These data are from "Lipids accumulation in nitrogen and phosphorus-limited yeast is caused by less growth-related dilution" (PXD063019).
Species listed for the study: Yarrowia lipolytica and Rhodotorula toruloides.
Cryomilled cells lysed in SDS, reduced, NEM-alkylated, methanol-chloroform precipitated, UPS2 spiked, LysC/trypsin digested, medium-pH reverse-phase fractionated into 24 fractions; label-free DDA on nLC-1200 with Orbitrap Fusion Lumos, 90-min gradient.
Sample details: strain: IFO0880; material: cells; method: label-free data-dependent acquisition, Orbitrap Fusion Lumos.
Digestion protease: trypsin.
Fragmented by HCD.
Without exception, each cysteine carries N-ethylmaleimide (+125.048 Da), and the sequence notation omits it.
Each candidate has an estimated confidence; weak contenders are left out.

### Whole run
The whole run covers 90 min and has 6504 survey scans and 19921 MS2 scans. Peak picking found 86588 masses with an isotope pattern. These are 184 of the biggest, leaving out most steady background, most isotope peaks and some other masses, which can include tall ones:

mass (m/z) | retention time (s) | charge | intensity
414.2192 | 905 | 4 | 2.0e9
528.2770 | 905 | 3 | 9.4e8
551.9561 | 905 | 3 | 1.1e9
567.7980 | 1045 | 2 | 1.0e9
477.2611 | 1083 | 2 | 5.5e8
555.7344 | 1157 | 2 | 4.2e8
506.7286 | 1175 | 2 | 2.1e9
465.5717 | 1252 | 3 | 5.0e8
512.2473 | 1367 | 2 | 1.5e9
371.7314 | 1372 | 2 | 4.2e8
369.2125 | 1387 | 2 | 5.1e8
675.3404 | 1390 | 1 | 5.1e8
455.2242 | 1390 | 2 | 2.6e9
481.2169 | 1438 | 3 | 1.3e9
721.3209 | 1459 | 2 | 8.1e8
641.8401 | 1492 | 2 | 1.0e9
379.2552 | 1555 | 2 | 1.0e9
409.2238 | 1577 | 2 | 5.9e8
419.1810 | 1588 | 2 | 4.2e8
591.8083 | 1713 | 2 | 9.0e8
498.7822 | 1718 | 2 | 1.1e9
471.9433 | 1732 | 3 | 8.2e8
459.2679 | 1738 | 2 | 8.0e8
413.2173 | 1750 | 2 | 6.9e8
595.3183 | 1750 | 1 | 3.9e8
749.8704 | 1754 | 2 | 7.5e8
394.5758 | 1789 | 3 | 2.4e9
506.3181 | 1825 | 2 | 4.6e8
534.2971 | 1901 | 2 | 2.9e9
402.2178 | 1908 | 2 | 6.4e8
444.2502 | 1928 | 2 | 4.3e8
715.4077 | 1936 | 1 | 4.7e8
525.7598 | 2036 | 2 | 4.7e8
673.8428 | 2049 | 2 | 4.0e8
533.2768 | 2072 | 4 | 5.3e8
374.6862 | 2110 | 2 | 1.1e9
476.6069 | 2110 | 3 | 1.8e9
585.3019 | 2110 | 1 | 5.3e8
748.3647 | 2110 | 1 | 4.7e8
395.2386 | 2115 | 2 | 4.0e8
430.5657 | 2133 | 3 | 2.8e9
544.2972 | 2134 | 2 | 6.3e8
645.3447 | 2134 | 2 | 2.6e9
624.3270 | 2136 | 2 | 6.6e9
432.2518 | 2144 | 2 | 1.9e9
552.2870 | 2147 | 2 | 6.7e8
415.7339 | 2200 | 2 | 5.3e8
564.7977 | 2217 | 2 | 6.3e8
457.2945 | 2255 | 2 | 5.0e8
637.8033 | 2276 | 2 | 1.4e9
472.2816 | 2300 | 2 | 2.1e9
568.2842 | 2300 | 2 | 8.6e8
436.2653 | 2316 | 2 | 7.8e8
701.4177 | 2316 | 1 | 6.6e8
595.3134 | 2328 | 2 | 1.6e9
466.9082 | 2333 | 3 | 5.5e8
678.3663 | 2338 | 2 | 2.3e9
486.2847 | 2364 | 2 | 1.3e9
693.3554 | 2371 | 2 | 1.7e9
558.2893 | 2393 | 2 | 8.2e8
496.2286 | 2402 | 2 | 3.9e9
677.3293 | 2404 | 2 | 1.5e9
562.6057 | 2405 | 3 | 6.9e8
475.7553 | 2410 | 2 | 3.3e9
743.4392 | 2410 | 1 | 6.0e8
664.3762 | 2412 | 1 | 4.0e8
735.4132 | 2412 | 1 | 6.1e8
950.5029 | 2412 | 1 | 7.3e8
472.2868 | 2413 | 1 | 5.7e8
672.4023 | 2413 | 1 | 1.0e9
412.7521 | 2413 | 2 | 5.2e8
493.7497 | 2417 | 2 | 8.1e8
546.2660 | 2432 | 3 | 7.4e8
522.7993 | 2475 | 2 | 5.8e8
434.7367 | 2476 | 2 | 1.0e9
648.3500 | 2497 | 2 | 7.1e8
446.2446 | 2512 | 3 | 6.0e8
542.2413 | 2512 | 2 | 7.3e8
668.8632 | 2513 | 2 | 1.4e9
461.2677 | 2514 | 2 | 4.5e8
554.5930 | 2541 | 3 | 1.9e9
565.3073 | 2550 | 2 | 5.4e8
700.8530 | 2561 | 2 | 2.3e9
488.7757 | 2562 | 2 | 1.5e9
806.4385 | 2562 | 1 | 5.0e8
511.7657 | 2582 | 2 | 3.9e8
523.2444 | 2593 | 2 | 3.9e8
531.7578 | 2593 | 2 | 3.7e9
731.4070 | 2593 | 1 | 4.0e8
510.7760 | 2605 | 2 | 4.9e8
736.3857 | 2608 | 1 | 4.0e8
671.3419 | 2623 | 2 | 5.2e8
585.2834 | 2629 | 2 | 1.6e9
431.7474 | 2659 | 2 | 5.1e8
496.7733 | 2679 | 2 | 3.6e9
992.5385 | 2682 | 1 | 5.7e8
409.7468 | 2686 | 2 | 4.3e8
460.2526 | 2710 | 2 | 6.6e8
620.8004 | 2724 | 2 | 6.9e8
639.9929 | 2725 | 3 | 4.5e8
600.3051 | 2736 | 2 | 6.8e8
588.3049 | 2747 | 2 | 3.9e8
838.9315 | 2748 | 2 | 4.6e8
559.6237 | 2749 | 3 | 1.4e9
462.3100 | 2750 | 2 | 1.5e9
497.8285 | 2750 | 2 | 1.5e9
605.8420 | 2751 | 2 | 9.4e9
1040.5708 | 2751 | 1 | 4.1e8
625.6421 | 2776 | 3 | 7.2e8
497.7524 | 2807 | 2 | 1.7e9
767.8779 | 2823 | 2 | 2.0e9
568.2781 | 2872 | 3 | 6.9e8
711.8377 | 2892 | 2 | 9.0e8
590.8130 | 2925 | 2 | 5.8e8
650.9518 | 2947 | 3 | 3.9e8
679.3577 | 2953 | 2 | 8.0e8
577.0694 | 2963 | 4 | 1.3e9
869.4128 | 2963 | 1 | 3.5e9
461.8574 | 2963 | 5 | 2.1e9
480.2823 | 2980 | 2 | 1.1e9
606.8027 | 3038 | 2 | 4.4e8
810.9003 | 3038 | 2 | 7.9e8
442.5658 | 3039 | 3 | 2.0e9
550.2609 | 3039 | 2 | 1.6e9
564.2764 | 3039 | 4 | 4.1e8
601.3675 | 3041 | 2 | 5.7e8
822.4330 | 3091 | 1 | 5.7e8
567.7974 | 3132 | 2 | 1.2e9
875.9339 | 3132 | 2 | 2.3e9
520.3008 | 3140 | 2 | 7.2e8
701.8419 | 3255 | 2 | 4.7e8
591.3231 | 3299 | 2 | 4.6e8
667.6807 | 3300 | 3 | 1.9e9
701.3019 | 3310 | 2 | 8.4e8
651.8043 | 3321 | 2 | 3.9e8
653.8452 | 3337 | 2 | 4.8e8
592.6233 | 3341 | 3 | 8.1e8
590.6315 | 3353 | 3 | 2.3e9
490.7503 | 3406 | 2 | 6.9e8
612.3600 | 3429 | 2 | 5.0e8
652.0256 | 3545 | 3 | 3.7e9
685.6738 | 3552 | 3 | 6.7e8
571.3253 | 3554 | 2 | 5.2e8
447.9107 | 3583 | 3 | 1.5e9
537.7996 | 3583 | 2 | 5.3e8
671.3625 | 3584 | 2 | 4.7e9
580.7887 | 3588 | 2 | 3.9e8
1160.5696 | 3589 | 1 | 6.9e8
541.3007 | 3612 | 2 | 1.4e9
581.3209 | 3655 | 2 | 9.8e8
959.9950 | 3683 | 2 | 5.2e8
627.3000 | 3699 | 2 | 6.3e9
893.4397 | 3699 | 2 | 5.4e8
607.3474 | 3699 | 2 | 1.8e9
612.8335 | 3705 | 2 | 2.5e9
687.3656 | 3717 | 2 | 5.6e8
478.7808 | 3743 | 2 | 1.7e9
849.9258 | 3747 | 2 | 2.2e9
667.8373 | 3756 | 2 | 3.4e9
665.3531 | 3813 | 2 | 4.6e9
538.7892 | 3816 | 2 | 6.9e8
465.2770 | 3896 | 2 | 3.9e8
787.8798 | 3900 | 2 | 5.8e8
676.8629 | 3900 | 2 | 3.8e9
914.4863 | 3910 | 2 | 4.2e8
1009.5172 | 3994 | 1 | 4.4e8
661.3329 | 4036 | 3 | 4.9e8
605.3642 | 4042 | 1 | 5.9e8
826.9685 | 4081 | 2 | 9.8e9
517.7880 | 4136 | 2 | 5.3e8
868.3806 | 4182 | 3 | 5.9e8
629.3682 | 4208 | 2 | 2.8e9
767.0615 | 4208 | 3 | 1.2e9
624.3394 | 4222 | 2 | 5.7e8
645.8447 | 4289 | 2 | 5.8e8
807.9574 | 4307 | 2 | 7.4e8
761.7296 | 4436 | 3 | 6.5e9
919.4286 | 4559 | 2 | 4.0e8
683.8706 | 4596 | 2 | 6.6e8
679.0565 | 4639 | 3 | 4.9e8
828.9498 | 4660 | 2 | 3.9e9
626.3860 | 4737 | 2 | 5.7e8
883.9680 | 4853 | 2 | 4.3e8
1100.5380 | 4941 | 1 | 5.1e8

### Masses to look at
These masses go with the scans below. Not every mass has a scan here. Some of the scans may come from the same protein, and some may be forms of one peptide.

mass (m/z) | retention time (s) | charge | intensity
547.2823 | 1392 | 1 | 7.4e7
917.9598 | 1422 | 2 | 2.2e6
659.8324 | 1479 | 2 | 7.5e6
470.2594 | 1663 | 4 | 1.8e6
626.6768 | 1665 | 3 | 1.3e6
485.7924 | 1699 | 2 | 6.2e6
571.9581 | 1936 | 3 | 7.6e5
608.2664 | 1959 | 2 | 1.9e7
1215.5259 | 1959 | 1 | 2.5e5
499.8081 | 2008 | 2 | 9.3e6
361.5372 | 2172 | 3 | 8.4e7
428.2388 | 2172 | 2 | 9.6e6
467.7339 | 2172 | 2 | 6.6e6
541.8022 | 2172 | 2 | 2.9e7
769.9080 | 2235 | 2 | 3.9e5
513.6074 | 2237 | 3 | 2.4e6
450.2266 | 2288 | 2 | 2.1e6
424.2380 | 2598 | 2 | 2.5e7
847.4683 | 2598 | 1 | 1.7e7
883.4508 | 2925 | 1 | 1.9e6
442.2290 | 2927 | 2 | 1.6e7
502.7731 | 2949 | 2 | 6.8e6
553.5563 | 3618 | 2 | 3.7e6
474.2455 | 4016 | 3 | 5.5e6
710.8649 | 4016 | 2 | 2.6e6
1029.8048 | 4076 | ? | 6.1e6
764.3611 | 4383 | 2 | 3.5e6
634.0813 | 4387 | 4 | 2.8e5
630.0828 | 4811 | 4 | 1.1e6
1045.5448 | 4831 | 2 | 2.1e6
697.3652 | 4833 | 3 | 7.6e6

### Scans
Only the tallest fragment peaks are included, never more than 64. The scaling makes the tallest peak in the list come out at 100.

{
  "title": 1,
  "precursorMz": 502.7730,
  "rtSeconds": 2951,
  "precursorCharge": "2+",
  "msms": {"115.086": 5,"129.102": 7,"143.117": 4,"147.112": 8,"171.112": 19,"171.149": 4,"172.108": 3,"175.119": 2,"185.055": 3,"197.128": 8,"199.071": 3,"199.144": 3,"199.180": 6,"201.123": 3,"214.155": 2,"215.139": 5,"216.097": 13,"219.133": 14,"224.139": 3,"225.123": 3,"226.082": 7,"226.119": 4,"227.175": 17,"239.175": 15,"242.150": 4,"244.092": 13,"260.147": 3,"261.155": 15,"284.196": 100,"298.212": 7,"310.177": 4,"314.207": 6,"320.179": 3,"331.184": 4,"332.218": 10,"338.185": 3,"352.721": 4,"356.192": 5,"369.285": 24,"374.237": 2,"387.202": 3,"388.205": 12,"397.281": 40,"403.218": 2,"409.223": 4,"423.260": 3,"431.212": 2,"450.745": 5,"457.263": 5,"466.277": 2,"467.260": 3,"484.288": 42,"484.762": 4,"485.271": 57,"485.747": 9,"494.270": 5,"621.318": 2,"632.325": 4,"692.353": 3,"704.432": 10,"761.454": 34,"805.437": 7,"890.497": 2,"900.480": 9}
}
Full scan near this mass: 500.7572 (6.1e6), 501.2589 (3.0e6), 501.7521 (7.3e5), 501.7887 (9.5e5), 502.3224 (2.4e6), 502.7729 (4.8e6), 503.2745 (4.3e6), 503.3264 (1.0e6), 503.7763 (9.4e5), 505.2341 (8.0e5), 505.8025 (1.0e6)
Fragment ions: y1 (147.11), y2 (310.18), y3 (423.26), y6 (704.43), y6^2 (352.72), y7 (761.45), y8 (890.50), b2 (244.09), y1-18 (129.10), b2-18 (226.08), a2 (216.10)
Proposed peptide: NEGPLALYK 98%
Source protein: BY PROTMAP: gi|647395141|emb|CDR36343.1| RHTO0S02e00694g1_1 [Rhodosporidium toruloides] (FGENESH: predicted gene_17.185, A0A0K3CVW1)

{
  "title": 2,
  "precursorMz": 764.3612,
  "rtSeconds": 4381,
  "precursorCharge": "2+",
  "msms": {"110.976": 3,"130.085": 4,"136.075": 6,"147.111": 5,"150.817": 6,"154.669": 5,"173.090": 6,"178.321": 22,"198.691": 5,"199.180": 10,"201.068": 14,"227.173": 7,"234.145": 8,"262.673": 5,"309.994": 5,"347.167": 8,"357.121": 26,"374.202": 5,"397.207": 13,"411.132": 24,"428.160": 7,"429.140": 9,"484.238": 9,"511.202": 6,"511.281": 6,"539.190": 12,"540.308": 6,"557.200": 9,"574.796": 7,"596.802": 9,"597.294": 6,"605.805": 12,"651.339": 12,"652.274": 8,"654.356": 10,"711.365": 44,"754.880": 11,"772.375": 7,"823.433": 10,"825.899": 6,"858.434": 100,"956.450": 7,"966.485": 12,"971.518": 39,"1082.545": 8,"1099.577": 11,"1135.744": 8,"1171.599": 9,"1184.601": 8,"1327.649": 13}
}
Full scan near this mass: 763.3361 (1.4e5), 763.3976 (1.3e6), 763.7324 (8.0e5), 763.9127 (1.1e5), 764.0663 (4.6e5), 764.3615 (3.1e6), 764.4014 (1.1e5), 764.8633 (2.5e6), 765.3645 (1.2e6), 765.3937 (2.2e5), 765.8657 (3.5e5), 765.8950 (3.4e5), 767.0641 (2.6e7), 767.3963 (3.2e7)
Fragment ions: y1 (147.11), y2 (234.15), y3 (397.21), y4 (484.24), y7 (711.37), y8 (858.43), y9 (971.52), y10 (1099.58), b3 (429.14), b4 (557.20), y1-17 (130.09), y10-17 (1082.55), b3-18 (411.13), b4-18 (539.19), b5-18 (652.27), a2 (173.09), int CQ (357.12), int ACQ (428.16), imm. Y (136.08)
Proposed peptide: EACQIFGGLSYSK 99%
Source protein: Acyl-CoA dehydrogenase/oxidase, N-terminal and middle domain-containing protein (AAT19DRAFT_12086, A0A2T0AF97)

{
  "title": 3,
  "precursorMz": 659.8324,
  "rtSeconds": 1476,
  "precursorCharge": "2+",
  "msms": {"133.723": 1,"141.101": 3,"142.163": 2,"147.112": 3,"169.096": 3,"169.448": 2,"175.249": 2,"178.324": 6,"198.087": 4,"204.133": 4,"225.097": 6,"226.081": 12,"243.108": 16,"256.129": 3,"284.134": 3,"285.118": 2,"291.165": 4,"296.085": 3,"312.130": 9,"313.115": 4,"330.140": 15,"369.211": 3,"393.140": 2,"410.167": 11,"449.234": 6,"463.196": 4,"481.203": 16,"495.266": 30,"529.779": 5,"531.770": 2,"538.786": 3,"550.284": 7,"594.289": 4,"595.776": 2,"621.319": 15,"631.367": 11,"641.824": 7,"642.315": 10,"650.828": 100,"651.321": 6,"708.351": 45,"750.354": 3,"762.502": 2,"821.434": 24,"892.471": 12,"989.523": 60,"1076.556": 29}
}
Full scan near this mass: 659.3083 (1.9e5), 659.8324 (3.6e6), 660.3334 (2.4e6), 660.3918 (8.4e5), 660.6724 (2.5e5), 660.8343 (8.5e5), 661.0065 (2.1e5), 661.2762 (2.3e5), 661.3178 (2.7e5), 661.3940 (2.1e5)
Fragment ions: y1 (147.11), y2 (204.13), y3 (291.17), y5 (449.23), y6 (550.28), y7 (621.32), y8 (708.35), y9 (821.43), y10 (892.47), y11 (989.52), y11^2 (495.27), y12 (1076.56), y12^2 (538.79), b2 (243.11), b3 (330.14), y12-18^2 (529.78), b2-18 (225.10), b2-17 (226.08), b3-18 (312.13), b3-17 (313.12), b4-17 (410.17), b5-17 (481.20), b6-17 (594.29), prec-18^2 (650.83), prec-17^2 (651.32), int PA-28 (141.10), int PA (169.10), int SPA (256.13), int SPAL (369.21)
Proposed peptide: QNSPALSATSASGK 99%
Source protein: Zinc finger, C2H2-type domain containing protein (Rt10032_c08g3683, A0A511KIF8)

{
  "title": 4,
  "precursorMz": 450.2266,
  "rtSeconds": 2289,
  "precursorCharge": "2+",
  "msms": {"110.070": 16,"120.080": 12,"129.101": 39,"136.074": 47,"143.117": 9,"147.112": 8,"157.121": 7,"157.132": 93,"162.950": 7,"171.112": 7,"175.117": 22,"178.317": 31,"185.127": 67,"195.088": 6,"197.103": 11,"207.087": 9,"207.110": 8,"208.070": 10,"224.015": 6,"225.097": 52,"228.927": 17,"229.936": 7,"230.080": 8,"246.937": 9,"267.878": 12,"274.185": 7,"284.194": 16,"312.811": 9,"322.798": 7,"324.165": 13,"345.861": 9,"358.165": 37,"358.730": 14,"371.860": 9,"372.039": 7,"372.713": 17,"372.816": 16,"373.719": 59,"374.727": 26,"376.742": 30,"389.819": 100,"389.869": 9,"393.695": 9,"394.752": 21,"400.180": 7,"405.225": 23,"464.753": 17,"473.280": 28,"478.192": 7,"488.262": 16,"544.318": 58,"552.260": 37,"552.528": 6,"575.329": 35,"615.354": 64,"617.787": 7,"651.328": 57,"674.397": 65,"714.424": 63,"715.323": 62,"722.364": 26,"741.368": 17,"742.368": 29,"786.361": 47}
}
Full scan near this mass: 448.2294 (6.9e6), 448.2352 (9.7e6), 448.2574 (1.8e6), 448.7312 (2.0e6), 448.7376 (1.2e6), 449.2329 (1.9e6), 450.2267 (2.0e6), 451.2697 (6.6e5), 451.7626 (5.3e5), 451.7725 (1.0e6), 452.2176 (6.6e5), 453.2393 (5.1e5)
Fragment ions: y1 (175.12), y2 (274.19), y3 (405.23), y4 (552.26), y5 (715.32), y5^2 (358.17), y6 (786.36), b2 (185.13), y4-64 (488.26), y5-64 (651.33), y6-64 (722.36), a2 (157.13), imm. Y (136.07)
Proposed peptide: LAYM[Oxidation]MVR 95%
Source protein: Alternative oxidase (RHTO0S_09e04192g, A0A061B4L4)

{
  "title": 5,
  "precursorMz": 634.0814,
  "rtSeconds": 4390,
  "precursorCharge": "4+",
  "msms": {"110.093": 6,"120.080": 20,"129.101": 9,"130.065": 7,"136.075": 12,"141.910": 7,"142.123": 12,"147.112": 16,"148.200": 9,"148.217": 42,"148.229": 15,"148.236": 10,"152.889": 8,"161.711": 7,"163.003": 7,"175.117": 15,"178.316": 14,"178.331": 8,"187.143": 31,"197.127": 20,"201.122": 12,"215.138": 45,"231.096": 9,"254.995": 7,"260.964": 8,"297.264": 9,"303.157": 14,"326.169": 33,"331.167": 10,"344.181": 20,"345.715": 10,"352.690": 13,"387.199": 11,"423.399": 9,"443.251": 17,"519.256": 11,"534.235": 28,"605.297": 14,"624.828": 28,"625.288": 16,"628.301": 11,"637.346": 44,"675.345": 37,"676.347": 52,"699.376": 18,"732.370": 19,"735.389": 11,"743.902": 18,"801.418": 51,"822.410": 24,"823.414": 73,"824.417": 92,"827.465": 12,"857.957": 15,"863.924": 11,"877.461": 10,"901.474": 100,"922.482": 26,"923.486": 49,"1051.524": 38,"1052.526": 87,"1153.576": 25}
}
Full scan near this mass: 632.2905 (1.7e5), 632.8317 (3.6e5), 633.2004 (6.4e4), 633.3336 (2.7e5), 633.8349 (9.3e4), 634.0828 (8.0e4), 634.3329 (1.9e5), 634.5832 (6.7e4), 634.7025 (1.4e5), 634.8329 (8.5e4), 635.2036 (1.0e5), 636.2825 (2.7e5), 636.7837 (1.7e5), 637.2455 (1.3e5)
Fragment ions: y1 (175.12), y6 (699.38), y7 (827.47), y11^2 (637.35), y13^2 (743.90), y14^2 (801.42), y15^2 (857.96), y16^2 (901.47), b3 (387.20), b4 (534.24), b6 (732.37), y13-17^2 (735.39), imm. F (120.08)
Proposed peptide: RETM[Oxidation]VVSIDNVFEGIKPENIAR 90%
Source protein: 5'-3' exoribonuclease 1 (AAT19DRAFT_8917, A0A2T0AIM4)
Probable second peptide in the scan: LTEVFGVDWAK, charge 2, m/z 632.83; its peaks: y1 (147.11), b2 (215.14), b3 (344.18), b4 (443.25), y4 (519.26), y6 (675.35), y7 (822.41)

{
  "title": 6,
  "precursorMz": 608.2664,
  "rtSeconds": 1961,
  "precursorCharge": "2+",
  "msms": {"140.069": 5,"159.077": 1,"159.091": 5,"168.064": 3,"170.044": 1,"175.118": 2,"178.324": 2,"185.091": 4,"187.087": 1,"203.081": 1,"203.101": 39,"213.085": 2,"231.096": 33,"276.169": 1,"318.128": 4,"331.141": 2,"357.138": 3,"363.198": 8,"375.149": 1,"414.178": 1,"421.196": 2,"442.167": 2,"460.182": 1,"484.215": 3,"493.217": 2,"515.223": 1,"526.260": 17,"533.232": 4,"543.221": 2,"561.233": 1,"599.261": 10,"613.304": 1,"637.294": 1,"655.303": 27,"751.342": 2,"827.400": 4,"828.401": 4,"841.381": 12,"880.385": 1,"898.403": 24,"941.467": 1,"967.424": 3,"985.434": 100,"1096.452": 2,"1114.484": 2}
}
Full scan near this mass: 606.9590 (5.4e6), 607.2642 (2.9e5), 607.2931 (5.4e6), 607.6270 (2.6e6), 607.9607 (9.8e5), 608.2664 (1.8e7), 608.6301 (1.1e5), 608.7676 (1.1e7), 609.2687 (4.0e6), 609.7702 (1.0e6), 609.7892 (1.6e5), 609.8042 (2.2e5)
Fragment ions: y1 (175.12), y2 (276.17), y3 (363.20), y4 (526.26), y5 (655.30), y6 (841.38), y6^2 (421.20), y7 (898.40), y8 (985.43), y8^2 (493.22), y9 (1114.48), b2 (231.10), b3 (318.13), b4 (375.15), b5 (561.23), y5-18 (637.29), y7-18 (880.39), y8-18 (967.42), y8-18^2 (484.22), y9-18 (1096.45), b2-18 (213.09), b4-18 (357.14), b5-18 (543.22), a2 (203.10), a5 (533.23), prec-18^2 (599.26), int SGW (331.14), int ESGW (460.18), imm. W (159.09)
Proposed peptide: TESGWEYSTR 99%
Source protein: 5'-3' exoribonuclease 1 (AAT19DRAFT_8917, A0A2T0AIM4)

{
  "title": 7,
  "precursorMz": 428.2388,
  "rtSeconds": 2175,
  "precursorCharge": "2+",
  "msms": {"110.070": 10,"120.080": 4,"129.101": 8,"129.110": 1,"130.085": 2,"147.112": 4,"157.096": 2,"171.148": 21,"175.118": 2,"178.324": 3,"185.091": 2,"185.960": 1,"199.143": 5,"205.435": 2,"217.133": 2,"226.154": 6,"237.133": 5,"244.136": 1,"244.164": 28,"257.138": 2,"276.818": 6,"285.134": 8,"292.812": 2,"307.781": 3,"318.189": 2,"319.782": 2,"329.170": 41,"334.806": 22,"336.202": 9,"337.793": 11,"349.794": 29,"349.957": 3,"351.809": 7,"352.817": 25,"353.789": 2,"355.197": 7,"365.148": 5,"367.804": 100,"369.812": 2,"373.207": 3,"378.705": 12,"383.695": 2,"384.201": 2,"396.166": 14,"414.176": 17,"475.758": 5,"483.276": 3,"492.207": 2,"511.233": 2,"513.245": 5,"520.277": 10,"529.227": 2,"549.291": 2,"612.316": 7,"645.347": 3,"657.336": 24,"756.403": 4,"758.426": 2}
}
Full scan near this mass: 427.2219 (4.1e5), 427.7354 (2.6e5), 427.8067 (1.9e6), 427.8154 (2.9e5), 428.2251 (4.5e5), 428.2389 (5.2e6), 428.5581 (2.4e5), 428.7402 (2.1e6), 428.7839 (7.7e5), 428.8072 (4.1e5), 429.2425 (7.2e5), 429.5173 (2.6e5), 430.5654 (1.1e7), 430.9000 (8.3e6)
Fragment ions: y1 (147.11), y2 (244.16), y3 (373.21), y4 (520.28), y5 (657.34), y5^2 (329.17), y6 (756.40), y6^2 (378.71), b2 (199.14), b3 (336.20), b4 (483.28), b5 (612.32), y1-18 (129.10), y1-17 (130.09), y2-18 (226.15), y3-18 (355.20), b3-18 (318.19), a2 (171.15), int VHF (384.20), int HFE-18 (396.17), int HFE (414.18), int VHFE (513.25), imm. H (110.07), imm. F (120.08)
Proposed peptide: VVHFEPK 99%
Source protein: Alternative oxidase (RHTO0S_09e04192g, A0A061B4L4)

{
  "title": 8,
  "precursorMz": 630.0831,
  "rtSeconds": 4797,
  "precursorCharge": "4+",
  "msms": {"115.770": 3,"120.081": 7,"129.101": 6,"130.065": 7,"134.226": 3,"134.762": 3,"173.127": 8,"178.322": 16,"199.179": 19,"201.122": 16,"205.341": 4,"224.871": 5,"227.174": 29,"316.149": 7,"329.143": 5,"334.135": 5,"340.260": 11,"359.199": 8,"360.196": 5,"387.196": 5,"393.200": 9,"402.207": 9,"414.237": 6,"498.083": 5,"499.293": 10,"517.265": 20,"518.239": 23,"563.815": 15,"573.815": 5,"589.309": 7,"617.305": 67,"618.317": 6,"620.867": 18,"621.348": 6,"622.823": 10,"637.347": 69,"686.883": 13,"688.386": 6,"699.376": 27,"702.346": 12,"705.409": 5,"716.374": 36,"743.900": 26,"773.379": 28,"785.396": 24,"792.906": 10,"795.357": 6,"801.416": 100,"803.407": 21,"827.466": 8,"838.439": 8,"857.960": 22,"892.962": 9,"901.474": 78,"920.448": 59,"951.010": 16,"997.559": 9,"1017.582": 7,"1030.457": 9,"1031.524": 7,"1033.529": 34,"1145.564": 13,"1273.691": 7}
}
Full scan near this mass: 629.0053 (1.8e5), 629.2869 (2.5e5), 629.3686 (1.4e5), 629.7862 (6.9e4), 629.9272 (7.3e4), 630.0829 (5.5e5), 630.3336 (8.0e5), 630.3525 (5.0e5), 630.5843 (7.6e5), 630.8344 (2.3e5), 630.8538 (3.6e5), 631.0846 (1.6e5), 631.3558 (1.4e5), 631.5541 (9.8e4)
Compared with scan 5, this peptide measures about 15.99 Da lighter. The peaks in common include that scan's b3, y6, y7, y11^2, y13^2, y14^2, y15^2 and y16^2. Moved by the same mass: scan 5's b4 to 518.24, b6 to 716.37.
Fragment ions: y6 (699.38), y7 (827.47), y7^2 (414.24), y9^2 (499.29), y10^2 (563.82), y11 (1273.69), y11^2 (637.35), y12^2 (686.88), y13^2 (743.90), y14^2 (801.42), y15^2 (857.96), y16^2 (901.47), y17^2 (951.01), b3 (387.20), b4 (518.24), b5 (617.31), b6 (716.37), b7 (803.41), b7^2 (402.21), b9 (1031.52), b10 (1145.56), b11^2 (622.82), y14-17^2 (792.91), y16-17^2 (892.96), b7-18 (785.40), b7-18^2 (393.20), a3 (359.20), a5 (589.31), int SI-28 (173.13), int SI (201.12), int SID (316.15), int DNV (329.14), imm. F (120.08)
Proposed peptide: RETMVVSIDNVFEGIKPENIAR 99%
Source protein: 5'-3' exoribonuclease 1 (AAT19DRAFT_8917, A0A2T0AIM4)

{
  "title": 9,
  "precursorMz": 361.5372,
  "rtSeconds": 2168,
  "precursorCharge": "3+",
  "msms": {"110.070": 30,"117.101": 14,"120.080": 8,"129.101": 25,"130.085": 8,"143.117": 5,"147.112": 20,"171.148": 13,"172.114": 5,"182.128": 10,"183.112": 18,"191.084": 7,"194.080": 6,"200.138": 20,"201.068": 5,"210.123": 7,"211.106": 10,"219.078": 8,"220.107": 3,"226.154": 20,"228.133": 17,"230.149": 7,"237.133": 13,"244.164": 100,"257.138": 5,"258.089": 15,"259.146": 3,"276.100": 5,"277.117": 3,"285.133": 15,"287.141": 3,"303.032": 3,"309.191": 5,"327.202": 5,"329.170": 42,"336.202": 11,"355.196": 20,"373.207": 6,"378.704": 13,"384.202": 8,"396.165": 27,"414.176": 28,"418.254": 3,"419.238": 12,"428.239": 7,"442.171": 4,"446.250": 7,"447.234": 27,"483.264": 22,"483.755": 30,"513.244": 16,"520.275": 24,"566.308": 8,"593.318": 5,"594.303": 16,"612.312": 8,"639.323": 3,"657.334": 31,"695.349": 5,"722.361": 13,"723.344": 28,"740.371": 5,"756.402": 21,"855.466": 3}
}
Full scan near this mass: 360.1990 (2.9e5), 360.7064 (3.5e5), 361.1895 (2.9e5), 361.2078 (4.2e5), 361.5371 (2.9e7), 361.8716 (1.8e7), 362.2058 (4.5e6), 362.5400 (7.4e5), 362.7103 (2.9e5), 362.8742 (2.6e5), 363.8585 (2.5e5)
Compared with scan 7, the neutral mass is about 227.13 Da heavier. The two peak together, so the shorter may have broken off the longer in the ion source. The peaks in common include scan 7's y1, y2, y3, y4, y5, y5^2, y6 and y6^2.
Fragment ions: y1 (147.11), y2 (244.16), y3 (373.21), y4 (520.28), y5 (657.33), y5^2 (329.17), y6 (756.40), y6^2 (378.70), y7 (855.47), y7^2 (428.24), b2 (228.13), b3 (327.20), y1-18 (129.10), y1-17 (130.09), y2-18 (226.15), y3-18 (355.20), y5-18 (639.32), y8-18^2 (483.26), y8-17^2 (483.76), b2-18 (210.12), b2-17 (211.11), b3-18 (309.19), a2 (200.14), int VH (237.13), int HF-28 (257.14), int FE (277.12), int HF (285.13), int VVH (336.20), int VHF (384.20), int HFE-18 (396.17), int HFE (414.18), int VHFE (513.24), imm. H (110.07), imm. F (120.08)
Proposed peptide: VQVVHFEPK 99%
Source protein: Alternative oxidase (RHTO0S_09e04192g, A0A061B4L4)

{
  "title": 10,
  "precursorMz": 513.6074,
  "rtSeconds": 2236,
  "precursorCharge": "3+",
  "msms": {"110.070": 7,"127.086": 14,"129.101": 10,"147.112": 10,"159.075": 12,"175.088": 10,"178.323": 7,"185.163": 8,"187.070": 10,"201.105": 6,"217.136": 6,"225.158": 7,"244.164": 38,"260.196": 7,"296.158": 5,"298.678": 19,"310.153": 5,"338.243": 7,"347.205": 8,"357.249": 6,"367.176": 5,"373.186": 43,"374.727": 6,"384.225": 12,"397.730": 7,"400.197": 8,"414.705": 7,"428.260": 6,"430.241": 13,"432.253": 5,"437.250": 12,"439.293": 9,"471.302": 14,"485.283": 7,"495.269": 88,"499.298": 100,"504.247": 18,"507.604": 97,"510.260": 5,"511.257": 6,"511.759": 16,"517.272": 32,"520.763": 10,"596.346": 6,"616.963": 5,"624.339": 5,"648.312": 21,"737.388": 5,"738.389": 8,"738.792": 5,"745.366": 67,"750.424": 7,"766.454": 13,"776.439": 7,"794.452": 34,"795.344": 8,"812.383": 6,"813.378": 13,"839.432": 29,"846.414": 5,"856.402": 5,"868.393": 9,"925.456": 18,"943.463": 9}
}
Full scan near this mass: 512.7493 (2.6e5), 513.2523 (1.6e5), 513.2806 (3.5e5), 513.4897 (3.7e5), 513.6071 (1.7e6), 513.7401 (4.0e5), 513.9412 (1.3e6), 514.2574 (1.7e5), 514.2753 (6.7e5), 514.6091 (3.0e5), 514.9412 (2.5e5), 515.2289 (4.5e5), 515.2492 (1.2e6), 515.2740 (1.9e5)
Fragment ions: y4 (430.24), y5 (517.27), y6 (648.31), y7 (745.37), y7^2 (373.19), y8 (846.41), y9 (943.46), y10^2 (520.76), b4 (428.26), b5 (499.30), b6 (596.35), b6^2 (298.68), b7^2 (347.21), b8 (794.45), b8^2 (397.73), y8-18^2 (414.71), y9-18 (925.46), y10-18^2 (511.76), b2-17^2 (127.09), b8-18 (776.44), b9-18^2 (437.25), a5 (471.30), a8 (766.45), prec-18^3 (507.60), int SA (159.08), int PPT (296.16)
Proposed peptide: RLSAAPPTPMSPASR 99%
Source protein: a variant or close relative of Zinc finger, C2H2-type domain containing protein (Rt10032_c08g3683, A0A511KIF8)

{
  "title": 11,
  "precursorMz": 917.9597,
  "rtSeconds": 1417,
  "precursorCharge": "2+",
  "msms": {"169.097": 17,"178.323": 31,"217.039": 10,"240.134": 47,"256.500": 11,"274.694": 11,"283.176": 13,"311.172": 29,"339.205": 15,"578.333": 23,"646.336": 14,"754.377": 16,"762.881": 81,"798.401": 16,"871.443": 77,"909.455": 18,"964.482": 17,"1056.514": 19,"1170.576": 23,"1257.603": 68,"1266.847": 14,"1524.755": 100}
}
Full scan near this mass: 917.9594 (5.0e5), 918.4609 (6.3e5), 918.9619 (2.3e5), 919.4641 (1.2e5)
Fragment ions: y5 (646.34), y7 (871.44), y9 (1056.51), y10 (1170.58), y11 (1257.60), y14 (1524.76), y14^2 (762.88), y15^2 (798.40), b2 (169.10), b3 (240.13), b4 (311.17), b7 (578.33), b11 (964.48), y14-17^2 (754.38), a4 (283.18), prec-17^2 (909.46), int APAV (339.21)
Proposed peptide: APAAPAVSNGQPQSQQQR 90%
Source protein: 5'-3' exoribonuclease 1 (AAT19DRAFT_8917, A0A2T0AIM4)

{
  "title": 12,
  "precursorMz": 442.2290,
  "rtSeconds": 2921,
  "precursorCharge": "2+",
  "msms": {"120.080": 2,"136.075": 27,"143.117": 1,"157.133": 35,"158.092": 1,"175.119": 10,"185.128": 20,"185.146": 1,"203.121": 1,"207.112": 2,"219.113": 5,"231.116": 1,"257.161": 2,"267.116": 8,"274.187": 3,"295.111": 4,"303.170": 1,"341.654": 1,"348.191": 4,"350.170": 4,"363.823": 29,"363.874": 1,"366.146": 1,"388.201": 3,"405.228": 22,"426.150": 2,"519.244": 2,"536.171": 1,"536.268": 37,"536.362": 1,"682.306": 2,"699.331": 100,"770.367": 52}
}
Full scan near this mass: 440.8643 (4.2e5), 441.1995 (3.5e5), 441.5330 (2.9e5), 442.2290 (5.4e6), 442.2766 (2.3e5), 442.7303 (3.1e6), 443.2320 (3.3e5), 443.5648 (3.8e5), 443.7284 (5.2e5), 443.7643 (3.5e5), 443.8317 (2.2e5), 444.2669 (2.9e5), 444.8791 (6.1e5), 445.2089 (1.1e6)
Compared with scan 4, the neutral mass is about 16.00 Da lighter. The peaks in common include scan 4's b2, y1, y2 and y3. Moved by the same mass, divided by the ion's charge: scan 4's y4 to 536.27, y5 to 699.33, y5^2 to 350.17, y6 to 770.37.
Fragment ions: y1 (175.12), y2 (274.19), y3 (405.23), y4 (536.27), y5 (699.33), y5^2 (350.17), y6 (770.37), b2 (185.13), b3 (348.19), y1-17 (158.09), y2-17 (257.16), y3-17 (388.20), y4-17 (519.24), y5-17 (682.31), y5-17^2 (341.65), a2 (157.13), int MV-28 (203.12), int MV (231.12), int YM-28 (267.12), int YM (295.11), int AYM (366.15), int YMM (426.15), imm. Y (136.08)
Proposed peptide: LAYMMVR 99%
Source protein: Alternative oxidase (RHTO0S_09e04192g, A0A061B4L4)

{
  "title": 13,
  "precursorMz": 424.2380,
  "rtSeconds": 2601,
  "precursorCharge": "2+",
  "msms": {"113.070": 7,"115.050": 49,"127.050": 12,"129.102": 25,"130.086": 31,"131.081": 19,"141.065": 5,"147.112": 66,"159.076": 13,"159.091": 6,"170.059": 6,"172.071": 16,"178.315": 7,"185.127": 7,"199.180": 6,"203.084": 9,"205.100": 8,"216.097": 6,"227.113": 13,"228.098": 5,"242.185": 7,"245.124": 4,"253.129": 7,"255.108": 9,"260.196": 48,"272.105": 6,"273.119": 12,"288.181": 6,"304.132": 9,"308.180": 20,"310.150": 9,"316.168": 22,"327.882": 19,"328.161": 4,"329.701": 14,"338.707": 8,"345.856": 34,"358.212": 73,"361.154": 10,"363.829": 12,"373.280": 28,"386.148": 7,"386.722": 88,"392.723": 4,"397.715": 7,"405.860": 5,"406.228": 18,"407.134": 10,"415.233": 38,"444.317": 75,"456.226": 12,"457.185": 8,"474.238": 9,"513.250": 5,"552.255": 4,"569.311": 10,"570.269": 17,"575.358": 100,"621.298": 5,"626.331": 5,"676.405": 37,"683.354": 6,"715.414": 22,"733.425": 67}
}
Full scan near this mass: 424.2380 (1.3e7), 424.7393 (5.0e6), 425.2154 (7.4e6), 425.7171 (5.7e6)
Fragment ions: y1 (147.11), y2 (260.20), y3 (373.28), y4 (444.32), y5 (575.36), y5^2 (288.18), y6 (676.41), y6^2 (338.71), y7 (733.43), b2 (115.05), b3 (172.07), b4 (273.12), y1-18 (129.10), y1-17 (130.09), y2-18 (242.19), y6-18^2 (329.70), y7-18 (715.41), y7-18^2 (358.21), y8-18^2 (386.72), b4-18 (255.11), b5-18 (386.15), b6-18 (457.19), b7-18 (570.27), b8-18 (683.35), a4 (245.12), prec-18^2 (415.23), int GT-28 (131.08), int GT-18 (141.07), int GT (159.08), int AL (185.13), int MA (203.08), int GGT (216.10), int TMA (304.13), int MAL (316.17), int GTMA (361.15)
Proposed peptide: GGGTMALLK 99%
Source protein: Acyl-CoA dehydrogenase/oxidase, N-terminal and middle domain-containing protein (AAT19DRAFT_12086, A0A2T0AF97)

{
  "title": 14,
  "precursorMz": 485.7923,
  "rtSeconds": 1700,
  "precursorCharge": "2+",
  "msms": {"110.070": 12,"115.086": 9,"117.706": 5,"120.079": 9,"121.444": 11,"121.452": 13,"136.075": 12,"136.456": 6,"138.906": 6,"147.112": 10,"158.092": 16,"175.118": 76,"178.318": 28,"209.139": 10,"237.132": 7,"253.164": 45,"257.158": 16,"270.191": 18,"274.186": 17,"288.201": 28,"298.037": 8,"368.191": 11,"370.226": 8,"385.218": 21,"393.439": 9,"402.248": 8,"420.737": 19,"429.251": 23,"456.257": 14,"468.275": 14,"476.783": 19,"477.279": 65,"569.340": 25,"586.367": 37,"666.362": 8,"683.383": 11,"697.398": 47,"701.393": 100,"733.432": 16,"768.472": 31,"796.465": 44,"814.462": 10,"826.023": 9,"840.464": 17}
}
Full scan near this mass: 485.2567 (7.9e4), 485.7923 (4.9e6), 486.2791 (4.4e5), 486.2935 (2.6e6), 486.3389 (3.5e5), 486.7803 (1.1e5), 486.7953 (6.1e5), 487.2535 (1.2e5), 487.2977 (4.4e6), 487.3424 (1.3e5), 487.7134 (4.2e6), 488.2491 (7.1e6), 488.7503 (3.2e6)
Fragment ions: y1 (175.12), y2 (274.19), y3 (402.25), y5 (586.37), y6 (701.39), y7^2 (429.25), b2 (270.19), b3 (385.22), b4 (456.26), b5 (569.34), b6 (697.40), b7 (796.47), y1-17 (158.09), y2-17 (257.16), y6-18 (683.38), y7-17 (840.46), y7-17^2 (420.74), b2-17 (253.16), b3-17 (368.19), a7 (768.47), prec-18^2 (476.78), prec-17^2 (477.28)
Proposed peptide: LRDALQVR 99%
Source protein: Cyclin-like protein (AAT19DRAFT_15627, A0A2T0A7S4)

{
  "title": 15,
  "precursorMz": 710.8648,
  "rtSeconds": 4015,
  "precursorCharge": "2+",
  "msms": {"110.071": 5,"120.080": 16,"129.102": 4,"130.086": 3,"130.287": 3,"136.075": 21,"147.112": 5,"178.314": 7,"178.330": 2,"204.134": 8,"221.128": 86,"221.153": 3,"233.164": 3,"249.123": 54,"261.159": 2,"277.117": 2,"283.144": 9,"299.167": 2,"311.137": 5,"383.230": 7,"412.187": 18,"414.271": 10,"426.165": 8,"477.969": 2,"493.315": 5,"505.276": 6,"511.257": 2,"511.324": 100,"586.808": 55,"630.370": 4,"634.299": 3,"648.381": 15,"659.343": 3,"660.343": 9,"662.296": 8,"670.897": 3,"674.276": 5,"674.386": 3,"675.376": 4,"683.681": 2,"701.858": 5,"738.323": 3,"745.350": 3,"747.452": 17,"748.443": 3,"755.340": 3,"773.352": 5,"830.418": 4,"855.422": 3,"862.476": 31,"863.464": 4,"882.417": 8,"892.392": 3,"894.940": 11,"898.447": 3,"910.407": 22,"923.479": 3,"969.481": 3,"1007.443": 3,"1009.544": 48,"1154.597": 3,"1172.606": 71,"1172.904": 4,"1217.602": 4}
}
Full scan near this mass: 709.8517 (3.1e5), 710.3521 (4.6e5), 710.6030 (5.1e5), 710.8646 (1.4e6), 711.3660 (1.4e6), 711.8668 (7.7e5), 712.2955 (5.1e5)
Fragment ions: y1 (147.11), y2 (204.13), y4 (414.27), y5 (511.32), y6 (648.38), y7 (747.45), y8 (862.48), y9 (1009.54), y9^2 (505.28), y10 (1172.61), y10^2 (586.81), y11^2 (660.34), b2 (249.12), b3 (412.19), b5 (674.28), b6 (773.35), b7 (910.41), b10 (1217.60), y1-18 (129.10), y1-17 (130.09), y10-18 (1154.60), b6-18 (755.34), b7-18 (892.39), a2 (221.13), a6 (745.35), a7 (882.42), prec-18^2 (701.86), int FY-28 (283.14), int FY (311.14), int YFD (426.17), imm. H (110.07), imm. F (120.08), imm. Y (136.08)
Proposed peptide: TFYFDVHPPLGK 99%
Source protein: Dolichyl-phosphate-mannose--protein mannosyltransferase (RHTO0S_02e14356g, A0A061AIL4)

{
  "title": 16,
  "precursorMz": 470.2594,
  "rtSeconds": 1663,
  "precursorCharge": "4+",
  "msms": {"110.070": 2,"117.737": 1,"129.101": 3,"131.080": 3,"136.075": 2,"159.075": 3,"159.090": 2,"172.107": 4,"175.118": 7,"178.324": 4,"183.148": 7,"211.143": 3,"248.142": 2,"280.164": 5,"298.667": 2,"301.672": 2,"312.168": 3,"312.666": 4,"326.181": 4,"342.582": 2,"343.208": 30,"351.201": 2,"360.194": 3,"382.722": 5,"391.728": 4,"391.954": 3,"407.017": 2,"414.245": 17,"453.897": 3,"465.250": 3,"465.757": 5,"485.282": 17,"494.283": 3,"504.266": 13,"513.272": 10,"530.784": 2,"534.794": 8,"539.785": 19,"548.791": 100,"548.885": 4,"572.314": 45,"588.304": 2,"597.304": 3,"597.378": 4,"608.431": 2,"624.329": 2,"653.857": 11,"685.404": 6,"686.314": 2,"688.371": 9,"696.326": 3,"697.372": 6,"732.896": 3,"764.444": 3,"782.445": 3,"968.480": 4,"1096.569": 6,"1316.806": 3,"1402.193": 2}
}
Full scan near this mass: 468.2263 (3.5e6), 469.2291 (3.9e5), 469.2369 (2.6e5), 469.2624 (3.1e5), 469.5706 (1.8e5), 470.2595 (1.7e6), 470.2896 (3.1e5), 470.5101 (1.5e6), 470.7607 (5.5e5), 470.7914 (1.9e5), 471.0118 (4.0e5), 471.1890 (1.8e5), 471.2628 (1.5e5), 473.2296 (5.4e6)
Fragment ions: y1 (175.12), y3 (343.21), y3^2 (172.11), y4 (414.25), y5 (485.28), y6 (572.31), y7 (685.40), y8 (782.45), y8^2 (391.73), b10^2 (513.27), b11 (1096.57), b11^2 (548.79), b13^2 (653.86), b14^2 (697.37), b14^3 (465.25), b15^2 (732.90), y3-17 (326.18), y8-18 (764.44), y8-18^2 (382.72), b10-18^2 (504.27), b11-18^2 (539.79), b12-18^2 (588.30), b14-18^2 (688.37), prec-18^4 (465.76), int SA-28 (131.08), int SA (159.08), int PL-28 (183.15), int PL (211.14)
Proposed peptide: KPSRPSTPSSAPLSAAPAR 90%
Source protein: BY PROTMAP: gi|342319280|gb|EGU11229.1| Serine/arginine repetitive matrix protein 2 [Rhodotorula glutinis ATCC 204091] (FGENESH: predicted gene_1.830, A0A0K3C5K5)

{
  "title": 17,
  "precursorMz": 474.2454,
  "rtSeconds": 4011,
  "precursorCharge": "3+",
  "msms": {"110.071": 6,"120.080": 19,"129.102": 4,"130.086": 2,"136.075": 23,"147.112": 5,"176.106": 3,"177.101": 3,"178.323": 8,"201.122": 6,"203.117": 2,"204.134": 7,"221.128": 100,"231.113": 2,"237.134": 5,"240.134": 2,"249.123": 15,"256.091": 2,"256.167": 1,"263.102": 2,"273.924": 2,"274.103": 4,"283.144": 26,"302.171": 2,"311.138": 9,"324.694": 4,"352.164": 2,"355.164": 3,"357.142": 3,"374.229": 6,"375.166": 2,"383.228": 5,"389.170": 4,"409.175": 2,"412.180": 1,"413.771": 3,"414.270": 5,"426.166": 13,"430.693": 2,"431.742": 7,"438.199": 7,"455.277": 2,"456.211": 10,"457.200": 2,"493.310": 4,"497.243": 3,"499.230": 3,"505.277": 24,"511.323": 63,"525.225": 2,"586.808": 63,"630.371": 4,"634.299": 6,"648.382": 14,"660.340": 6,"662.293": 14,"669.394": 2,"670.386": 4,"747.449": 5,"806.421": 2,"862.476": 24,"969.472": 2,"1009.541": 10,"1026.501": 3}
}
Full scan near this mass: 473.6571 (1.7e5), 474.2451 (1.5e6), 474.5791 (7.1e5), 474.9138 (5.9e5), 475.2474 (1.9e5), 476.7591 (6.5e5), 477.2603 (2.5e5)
The same neutral mass as scan 15, in a different charge state and at about the same time. The peaks in common include scan 15's y5, y6, y7, y8, y9, y9^2, y10^2 and y11^2.
Fragment ions: y1 (147.11), y2 (204.13), y4 (414.27), y5 (511.32), y5^2 (256.17), y6 (648.38), y6^2 (324.69), y7 (747.45), y7^2 (374.23), y8 (862.48), y8^2 (431.74), y9 (1009.54), y9^2 (505.28), y10^2 (586.81), y11^2 (660.34), b2 (249.12), y1-18 (129.10), y1-17 (130.09), b2-18 (231.11), a2 (221.13), int VH (237.13), int FD (263.10), int FY-28 (283.14), int FY (311.14), int DVH (352.16), int YFD (426.17), int FDVH (499.23), imm. H (110.07), imm. F (120.08), imm. Y (136.08)
Proposed peptide: TFYFDVHPPLGK 99%
Source protein: Dolichyl-phosphate-mannose--protein mannosyltransferase (RHTO0S_02e14356g, A0A061AIL4)

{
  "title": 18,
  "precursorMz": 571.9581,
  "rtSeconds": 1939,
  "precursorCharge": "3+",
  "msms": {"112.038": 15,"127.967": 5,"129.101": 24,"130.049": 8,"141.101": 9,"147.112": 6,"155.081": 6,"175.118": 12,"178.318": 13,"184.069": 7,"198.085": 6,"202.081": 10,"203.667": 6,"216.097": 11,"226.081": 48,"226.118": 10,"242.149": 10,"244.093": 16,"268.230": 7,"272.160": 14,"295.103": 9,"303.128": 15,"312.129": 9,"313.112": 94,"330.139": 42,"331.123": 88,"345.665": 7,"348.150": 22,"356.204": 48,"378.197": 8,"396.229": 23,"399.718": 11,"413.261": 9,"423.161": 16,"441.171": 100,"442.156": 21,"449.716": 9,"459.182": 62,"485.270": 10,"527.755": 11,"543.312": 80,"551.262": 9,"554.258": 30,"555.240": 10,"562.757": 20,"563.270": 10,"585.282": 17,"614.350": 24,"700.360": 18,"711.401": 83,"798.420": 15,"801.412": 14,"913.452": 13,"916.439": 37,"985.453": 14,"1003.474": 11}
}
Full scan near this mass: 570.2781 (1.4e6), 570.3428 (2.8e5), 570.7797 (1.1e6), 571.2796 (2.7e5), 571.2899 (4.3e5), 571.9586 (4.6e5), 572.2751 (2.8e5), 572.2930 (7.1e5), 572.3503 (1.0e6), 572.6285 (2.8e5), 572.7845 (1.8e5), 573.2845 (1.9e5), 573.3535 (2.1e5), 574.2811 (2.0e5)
Fragment ions: y1 (147.11), y5 (543.31), y5^2 (272.16), y6 (614.35), y7 (711.40), y7^2 (356.20), y8 (798.42), y8^2 (399.72), y9 (913.45), b5 (485.27), b8 (700.36), b9 (801.41), b10 (916.44), b11 (1003.47), y1-18 (129.10), y11-17^2 (527.76), b4-18 (396.23), b10-18^2 (449.72), b11-18 (985.45), int TGG-18 (198.09), int TGG (216.10), int APG (226.12), int N[Deamidated]GA (244.09), int GGTD (331.12)
Proposed peptide: KLN[Deamidated]GATGGTDSPAPGLEK 85%
Source protein: 5'-3' exoribonuclease 1 (AAT19DRAFT_8917, A0A2T0AIM4)

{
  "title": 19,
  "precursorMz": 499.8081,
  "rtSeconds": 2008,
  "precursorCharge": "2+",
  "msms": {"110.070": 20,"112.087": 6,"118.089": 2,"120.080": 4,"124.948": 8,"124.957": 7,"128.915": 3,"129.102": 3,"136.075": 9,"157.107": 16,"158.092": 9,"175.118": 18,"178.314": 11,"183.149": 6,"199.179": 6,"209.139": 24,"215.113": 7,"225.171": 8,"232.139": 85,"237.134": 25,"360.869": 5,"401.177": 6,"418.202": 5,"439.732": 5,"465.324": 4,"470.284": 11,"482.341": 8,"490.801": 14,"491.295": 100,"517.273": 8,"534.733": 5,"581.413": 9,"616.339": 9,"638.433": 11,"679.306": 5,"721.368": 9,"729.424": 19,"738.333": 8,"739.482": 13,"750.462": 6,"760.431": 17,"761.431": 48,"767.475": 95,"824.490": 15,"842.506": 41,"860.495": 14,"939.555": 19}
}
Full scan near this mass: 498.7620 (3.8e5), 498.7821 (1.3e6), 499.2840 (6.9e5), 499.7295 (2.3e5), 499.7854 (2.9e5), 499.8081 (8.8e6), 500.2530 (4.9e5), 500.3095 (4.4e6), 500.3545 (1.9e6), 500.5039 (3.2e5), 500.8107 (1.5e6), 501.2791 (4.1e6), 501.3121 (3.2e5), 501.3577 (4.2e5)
Fragment ions: y1 (175.12), y2 (232.14), y4 (418.20), y5 (517.27), y6 (616.34), y7 (729.42), y8 (842.51), b4 (482.34), b5 (581.41), b6 (638.43), b7 (767.48), b8 (824.49), y1-18 (157.11), y1-17 (158.09), y2-17 (215.11), y4-17 (401.18), a7 (739.48), prec-18^2 (490.80), prec-17^2 (491.30), imm. R-17 (112.09)
Proposed peptide: RLIVVGEGR 99%
Source protein: Small ribosomal subunit protein uS5m (FGENESH: predicted gene_9.98, A0A0K3CNY6)

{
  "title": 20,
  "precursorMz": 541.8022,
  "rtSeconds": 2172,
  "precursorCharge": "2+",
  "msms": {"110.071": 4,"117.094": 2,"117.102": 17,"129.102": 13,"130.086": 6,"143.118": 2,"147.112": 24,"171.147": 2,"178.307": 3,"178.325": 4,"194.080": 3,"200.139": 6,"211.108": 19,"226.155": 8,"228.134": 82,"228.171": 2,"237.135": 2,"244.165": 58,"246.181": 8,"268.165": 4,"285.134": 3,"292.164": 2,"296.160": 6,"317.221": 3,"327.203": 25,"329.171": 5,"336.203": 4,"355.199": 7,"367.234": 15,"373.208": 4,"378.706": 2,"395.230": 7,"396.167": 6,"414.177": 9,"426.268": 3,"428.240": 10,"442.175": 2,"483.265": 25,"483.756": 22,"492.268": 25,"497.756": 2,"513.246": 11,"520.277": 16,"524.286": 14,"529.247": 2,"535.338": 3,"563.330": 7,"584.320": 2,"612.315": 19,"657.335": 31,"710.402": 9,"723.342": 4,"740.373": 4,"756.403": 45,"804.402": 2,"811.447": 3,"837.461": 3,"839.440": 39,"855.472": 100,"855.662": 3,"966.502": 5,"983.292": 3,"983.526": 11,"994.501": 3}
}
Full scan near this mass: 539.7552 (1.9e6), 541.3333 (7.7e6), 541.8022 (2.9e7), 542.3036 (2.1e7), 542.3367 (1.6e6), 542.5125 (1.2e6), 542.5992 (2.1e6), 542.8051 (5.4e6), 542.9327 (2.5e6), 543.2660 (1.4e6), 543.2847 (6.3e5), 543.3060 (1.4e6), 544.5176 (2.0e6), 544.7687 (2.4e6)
The same neutral mass as scan 9, at another charge and at about the same time. Shared peaks include that scan's y3, y4, y5, y5^2, y6, y6^2, y7 and y7^2.
Fragment ions: y1 (147.11), y2 (244.17), y3 (373.21), y4 (520.28), y5 (657.34), y5^2 (329.17), y6 (756.40), y6^2 (378.71), y7 (855.47), y7^2 (428.24), y8 (983.53), y8^2 (492.27), b2 (228.13), b3 (327.20), b4 (426.27), b5 (563.33), b6 (710.40), b7 (839.44), y1-18 (129.10), y1-17 (130.09), y2-18 (226.16), y3-18 (355.20), y7-18 (837.46), y8-17 (966.50), y8-18^2 (483.27), y8-17^2 (483.76), b2-17 (211.11), a2 (200.14), a5 (535.34), a7 (811.45), int VH (237.14), int HF (285.13), int VVH (336.20), int HFE-18 (396.17), int HFE (414.18), int VHFE (513.25), imm. H (110.07)
Proposed peptide: VQVVHFEPK 99%
Source protein: Alternative oxidase (RHTO0S_09e04192g, A0A061B4L4)

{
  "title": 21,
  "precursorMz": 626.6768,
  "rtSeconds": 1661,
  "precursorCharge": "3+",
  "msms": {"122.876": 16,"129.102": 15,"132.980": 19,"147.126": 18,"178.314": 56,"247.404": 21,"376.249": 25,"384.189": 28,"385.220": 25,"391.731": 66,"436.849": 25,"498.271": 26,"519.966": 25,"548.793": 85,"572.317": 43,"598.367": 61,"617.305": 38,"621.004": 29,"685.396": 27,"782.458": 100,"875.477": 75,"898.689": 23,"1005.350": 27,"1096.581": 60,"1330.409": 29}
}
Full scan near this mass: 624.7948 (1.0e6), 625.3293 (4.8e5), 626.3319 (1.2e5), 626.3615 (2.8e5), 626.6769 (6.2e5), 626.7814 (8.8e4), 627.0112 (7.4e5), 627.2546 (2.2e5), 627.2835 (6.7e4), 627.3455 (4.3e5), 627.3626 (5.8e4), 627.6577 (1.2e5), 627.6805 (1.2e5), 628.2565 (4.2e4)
The same neutral mass as scan 16, in a different charge state and at about the same time. Shared peaks include that scan's b11, b11^2, y6, y7, y8 and y8^2.
Fragment ions: y6 (572.32), y7 (685.40), y8 (782.46), y8^2 (391.73), y18^2 (875.48), b11 (1096.58), b11^2 (548.79), prec-17^3 (621.00)
Proposed peptide: KPSRPSTPSSAPLSAAPAR 60%
Source protein: BY PROTMAP: gi|342319280|gb|EGU11229.1| Serine/arginine repetitive matrix protein 2 [Rhodotorula glutinis ATCC 204091] (FGENESH: predicted gene_1.830, A0A0K3C5K5), if the peptide is right

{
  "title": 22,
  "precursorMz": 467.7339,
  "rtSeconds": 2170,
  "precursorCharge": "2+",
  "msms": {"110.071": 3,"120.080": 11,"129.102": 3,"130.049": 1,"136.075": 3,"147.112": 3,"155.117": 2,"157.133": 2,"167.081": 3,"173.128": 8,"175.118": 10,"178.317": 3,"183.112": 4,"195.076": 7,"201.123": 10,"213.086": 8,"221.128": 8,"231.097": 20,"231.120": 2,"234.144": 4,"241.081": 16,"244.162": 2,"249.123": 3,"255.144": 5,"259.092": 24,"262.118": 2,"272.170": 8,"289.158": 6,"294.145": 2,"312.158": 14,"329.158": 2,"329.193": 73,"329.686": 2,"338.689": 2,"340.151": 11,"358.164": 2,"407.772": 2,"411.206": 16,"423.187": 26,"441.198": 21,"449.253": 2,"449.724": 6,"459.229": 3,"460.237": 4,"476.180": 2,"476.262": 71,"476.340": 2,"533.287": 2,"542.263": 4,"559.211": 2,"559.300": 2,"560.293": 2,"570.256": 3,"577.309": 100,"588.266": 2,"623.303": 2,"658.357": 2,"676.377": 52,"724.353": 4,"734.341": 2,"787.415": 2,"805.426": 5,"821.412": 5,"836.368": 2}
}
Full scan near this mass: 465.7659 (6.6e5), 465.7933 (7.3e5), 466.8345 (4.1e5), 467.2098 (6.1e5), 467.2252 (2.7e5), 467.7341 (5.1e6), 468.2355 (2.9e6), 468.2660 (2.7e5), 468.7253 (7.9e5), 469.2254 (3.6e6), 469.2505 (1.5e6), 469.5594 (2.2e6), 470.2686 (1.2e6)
Fragment ions: y1 (175.12), y2 (272.17), y3 (329.19), y4 (476.26), y5 (577.31), y5^2 (289.16), y6 (676.38), y6^2 (338.69), y7 (805.43), b2 (259.09), b3 (358.16), y2-17 (255.14), y5-18 (559.30), y6-18^2 (329.69), y7-18 (787.42), b2-18 (241.08), b3-18 (340.15), b4-18 (441.20), b5-18 (588.27), a2 (231.10), int VT-28 (173.13), int VT-18 (183.11), int VT (201.12), int TF-28 (221.13), int TF (249.12), imm. F (120.08)
Proposed peptide: EEVTFGPR 99%
Source protein: 5'-3' exoribonuclease 1 (AAT19DRAFT_8917, A0A2T0AIM4)

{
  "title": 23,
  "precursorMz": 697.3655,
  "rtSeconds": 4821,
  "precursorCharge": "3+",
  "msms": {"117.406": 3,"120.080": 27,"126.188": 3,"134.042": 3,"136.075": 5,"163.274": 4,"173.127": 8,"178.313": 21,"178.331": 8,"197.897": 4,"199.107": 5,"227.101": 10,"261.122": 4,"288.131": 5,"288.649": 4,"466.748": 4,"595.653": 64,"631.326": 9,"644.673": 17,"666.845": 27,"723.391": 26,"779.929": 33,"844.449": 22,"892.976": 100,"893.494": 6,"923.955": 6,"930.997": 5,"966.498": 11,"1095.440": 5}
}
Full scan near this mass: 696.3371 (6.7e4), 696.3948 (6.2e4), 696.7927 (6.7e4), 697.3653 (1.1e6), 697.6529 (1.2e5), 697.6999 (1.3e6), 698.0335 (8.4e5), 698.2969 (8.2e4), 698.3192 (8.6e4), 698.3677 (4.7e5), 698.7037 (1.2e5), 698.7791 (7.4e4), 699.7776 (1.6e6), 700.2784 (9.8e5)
Fragment ions: y8^2 (466.75), y11^2 (631.33), y12^2 (666.85), y13^2 (723.39), y14^2 (779.93), y15^2 (844.45), y16^2 (892.98), y16^3 (595.65), y17^3 (644.67), b3-18 (288.13), int PE-28 (199.11), int PE (227.10), imm. F (120.08)
Proposed peptide: ASFPEIIATLDTNRGDLTR 90%
Source protein: 5'-3' exoribonuclease 1 (AAT19DRAFT_8917, A0A2T0AIM4)

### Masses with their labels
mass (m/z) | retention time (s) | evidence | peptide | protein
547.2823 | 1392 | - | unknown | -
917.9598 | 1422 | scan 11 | APAAPAVSNGQPQSQQQR | 5'-3' exoribonuclease 1 (A0A2T0AIM4)
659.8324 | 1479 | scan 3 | QNSPALSATSASGK | Zinc finger, C2H2-type domain containing protein (A0A511KIF8)
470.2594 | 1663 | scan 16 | KPSRPSTPSSAPLSAAPAR | BY PROTMAP: gi|342319280|gb|EGU11229.1| Serine/arginine repetitive matrix protein 2 [Rhodotorula glutinis ATCC 204091] (A0A0K3C5K5)
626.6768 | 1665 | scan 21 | KPSRPSTPSSAPLSAAPAR (uncertain) | BY PROTMAP: gi|342319280|gb|EGU11229.1| Serine/arginine repetitive matrix protein 2 [Rhodotorula glutinis ATCC 204091] (A0A0K3C5K5), if the peptide is right
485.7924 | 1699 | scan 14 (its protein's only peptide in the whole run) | LRDALQVR | Cyclin-like protein (A0A2T0A7S4) (rests on one peptide)
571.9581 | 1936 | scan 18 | KLN[Deamidated]GATGGTDSPAPGLEK | 5'-3' exoribonuclease 1 (A0A2T0AIM4)
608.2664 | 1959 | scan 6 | TESGWEYSTR | 5'-3' exoribonuclease 1 (A0A2T0AIM4)
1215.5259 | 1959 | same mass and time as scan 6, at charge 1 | TESGWEYSTR | 5'-3' exoribonuclease 1 (A0A2T0AIM4)
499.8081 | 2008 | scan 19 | RLIVVGEGR | Small ribosomal subunit protein uS5m (A0A0K3CNY6)
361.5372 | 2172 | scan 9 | VQVVHFEPK | Alternative oxidase (A0A061B4L4)
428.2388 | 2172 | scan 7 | VVHFEPK | Alternative oxidase (A0A061B4L4)
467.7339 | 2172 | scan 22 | EEVTFGPR | 5'-3' exoribonuclease 1 (A0A2T0AIM4)
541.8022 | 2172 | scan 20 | VQVVHFEPK | Alternative oxidase (A0A061B4L4)
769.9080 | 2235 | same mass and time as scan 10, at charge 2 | RLSAAPPTPMSPASR | a variant or close relative of Zinc finger, C2H2-type domain containing protein (A0A511KIF8)
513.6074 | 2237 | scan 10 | RLSAAPPTPMSPASR | a variant or close relative of Zinc finger, C2H2-type domain containing protein (A0A511KIF8)
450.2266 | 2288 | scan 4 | LAYM[Oxidation]MVR | Alternative oxidase (A0A061B4L4)
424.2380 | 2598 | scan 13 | GGGTMALLK | Acyl-CoA dehydrogenase/oxidase, N-terminal and middle domain-containing protein (A0A2T0AF97)
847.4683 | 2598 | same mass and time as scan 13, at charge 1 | GGGTMALLK | Acyl-CoA dehydrogenase/oxidase, N-terminal and middle domain-containing protein (A0A2T0AF97)
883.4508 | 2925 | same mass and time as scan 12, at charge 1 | LAYMMVR | Alternative oxidase (A0A061B4L4)
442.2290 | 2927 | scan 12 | LAYMMVR | Alternative oxidase (A0A061B4L4)
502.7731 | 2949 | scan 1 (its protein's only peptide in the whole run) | NEGPLALYK | BY PROTMAP: gi|647395141|emb|CDR36343.1| RHTO0S02e00694g1_1 [Rhodosporidium toruloides] (A0A0K3CVW1) (rests on one peptide)
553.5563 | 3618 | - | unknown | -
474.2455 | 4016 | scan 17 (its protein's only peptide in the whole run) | TFYFDVHPPLGK | Dolichyl-phosphate-mannose--protein mannosyltransferase (A0A061AIL4) (rests on one peptide)
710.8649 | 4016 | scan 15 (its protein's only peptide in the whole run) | TFYFDVHPPLGK | Dolichyl-phosphate-mannose--protein mannosyltransferase (A0A061AIL4) (rests on one peptide)
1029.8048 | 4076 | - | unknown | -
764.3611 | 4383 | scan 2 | EACQIFGGLSYSK | Acyl-CoA dehydrogenase/oxidase, N-terminal and middle domain-containing protein (A0A2T0AF97)
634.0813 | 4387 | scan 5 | RETM[Oxidation]VVSIDNVFEGIKPENIAR | 5'-3' exoribonuclease 1 (A0A2T0AIM4)
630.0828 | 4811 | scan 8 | RETMVVSIDNVFEGIKPENIAR | 5'-3' exoribonuclease 1 (A0A2T0AIM4)
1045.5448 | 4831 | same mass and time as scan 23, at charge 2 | ASFPEIIATLDTNRGDLTR | 5'-3' exoribonuclease 1 (A0A2T0AIM4)
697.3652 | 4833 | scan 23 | ASFPEIIATLDTNRGDLTR | 5'-3' exoribonuclease 1 (A0A2T0AIM4)

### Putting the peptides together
- Scans 2 and 13: 2 peptides of Acyl-CoA dehydrogenase/oxidase, N-terminal and middle domain-containing protein (AAT19DRAFT_12086, A0A2T0AF97). These scans cover residues 465-473 and 486-498 of its 544 residues.
- Scans 3 and 10: 2 peptides of Zinc finger, C2H2-type domain containing protein (Rt10032_c08g3683, A0A511KIF8) or of its close relatives.
- Scans 4, 7, 9, 12 and 20: 3 peptides of Alternative oxidase (RHTO0S_09e04192g, A0A061B4L4). These scans cover residues 106-114 and 120-126 of its 396 residues.
- Scans 5, 6, 8, 11, 18, 22 and 23: 6 peptides of 5'-3' exoribonuclease 1 (AAT19DRAFT_8917, A0A2T0AIM4). These scans cover residues 191-198, 486-503, 804-825, 1069-1078, 1088-1106 and 1357-1374 of its 1489 residues.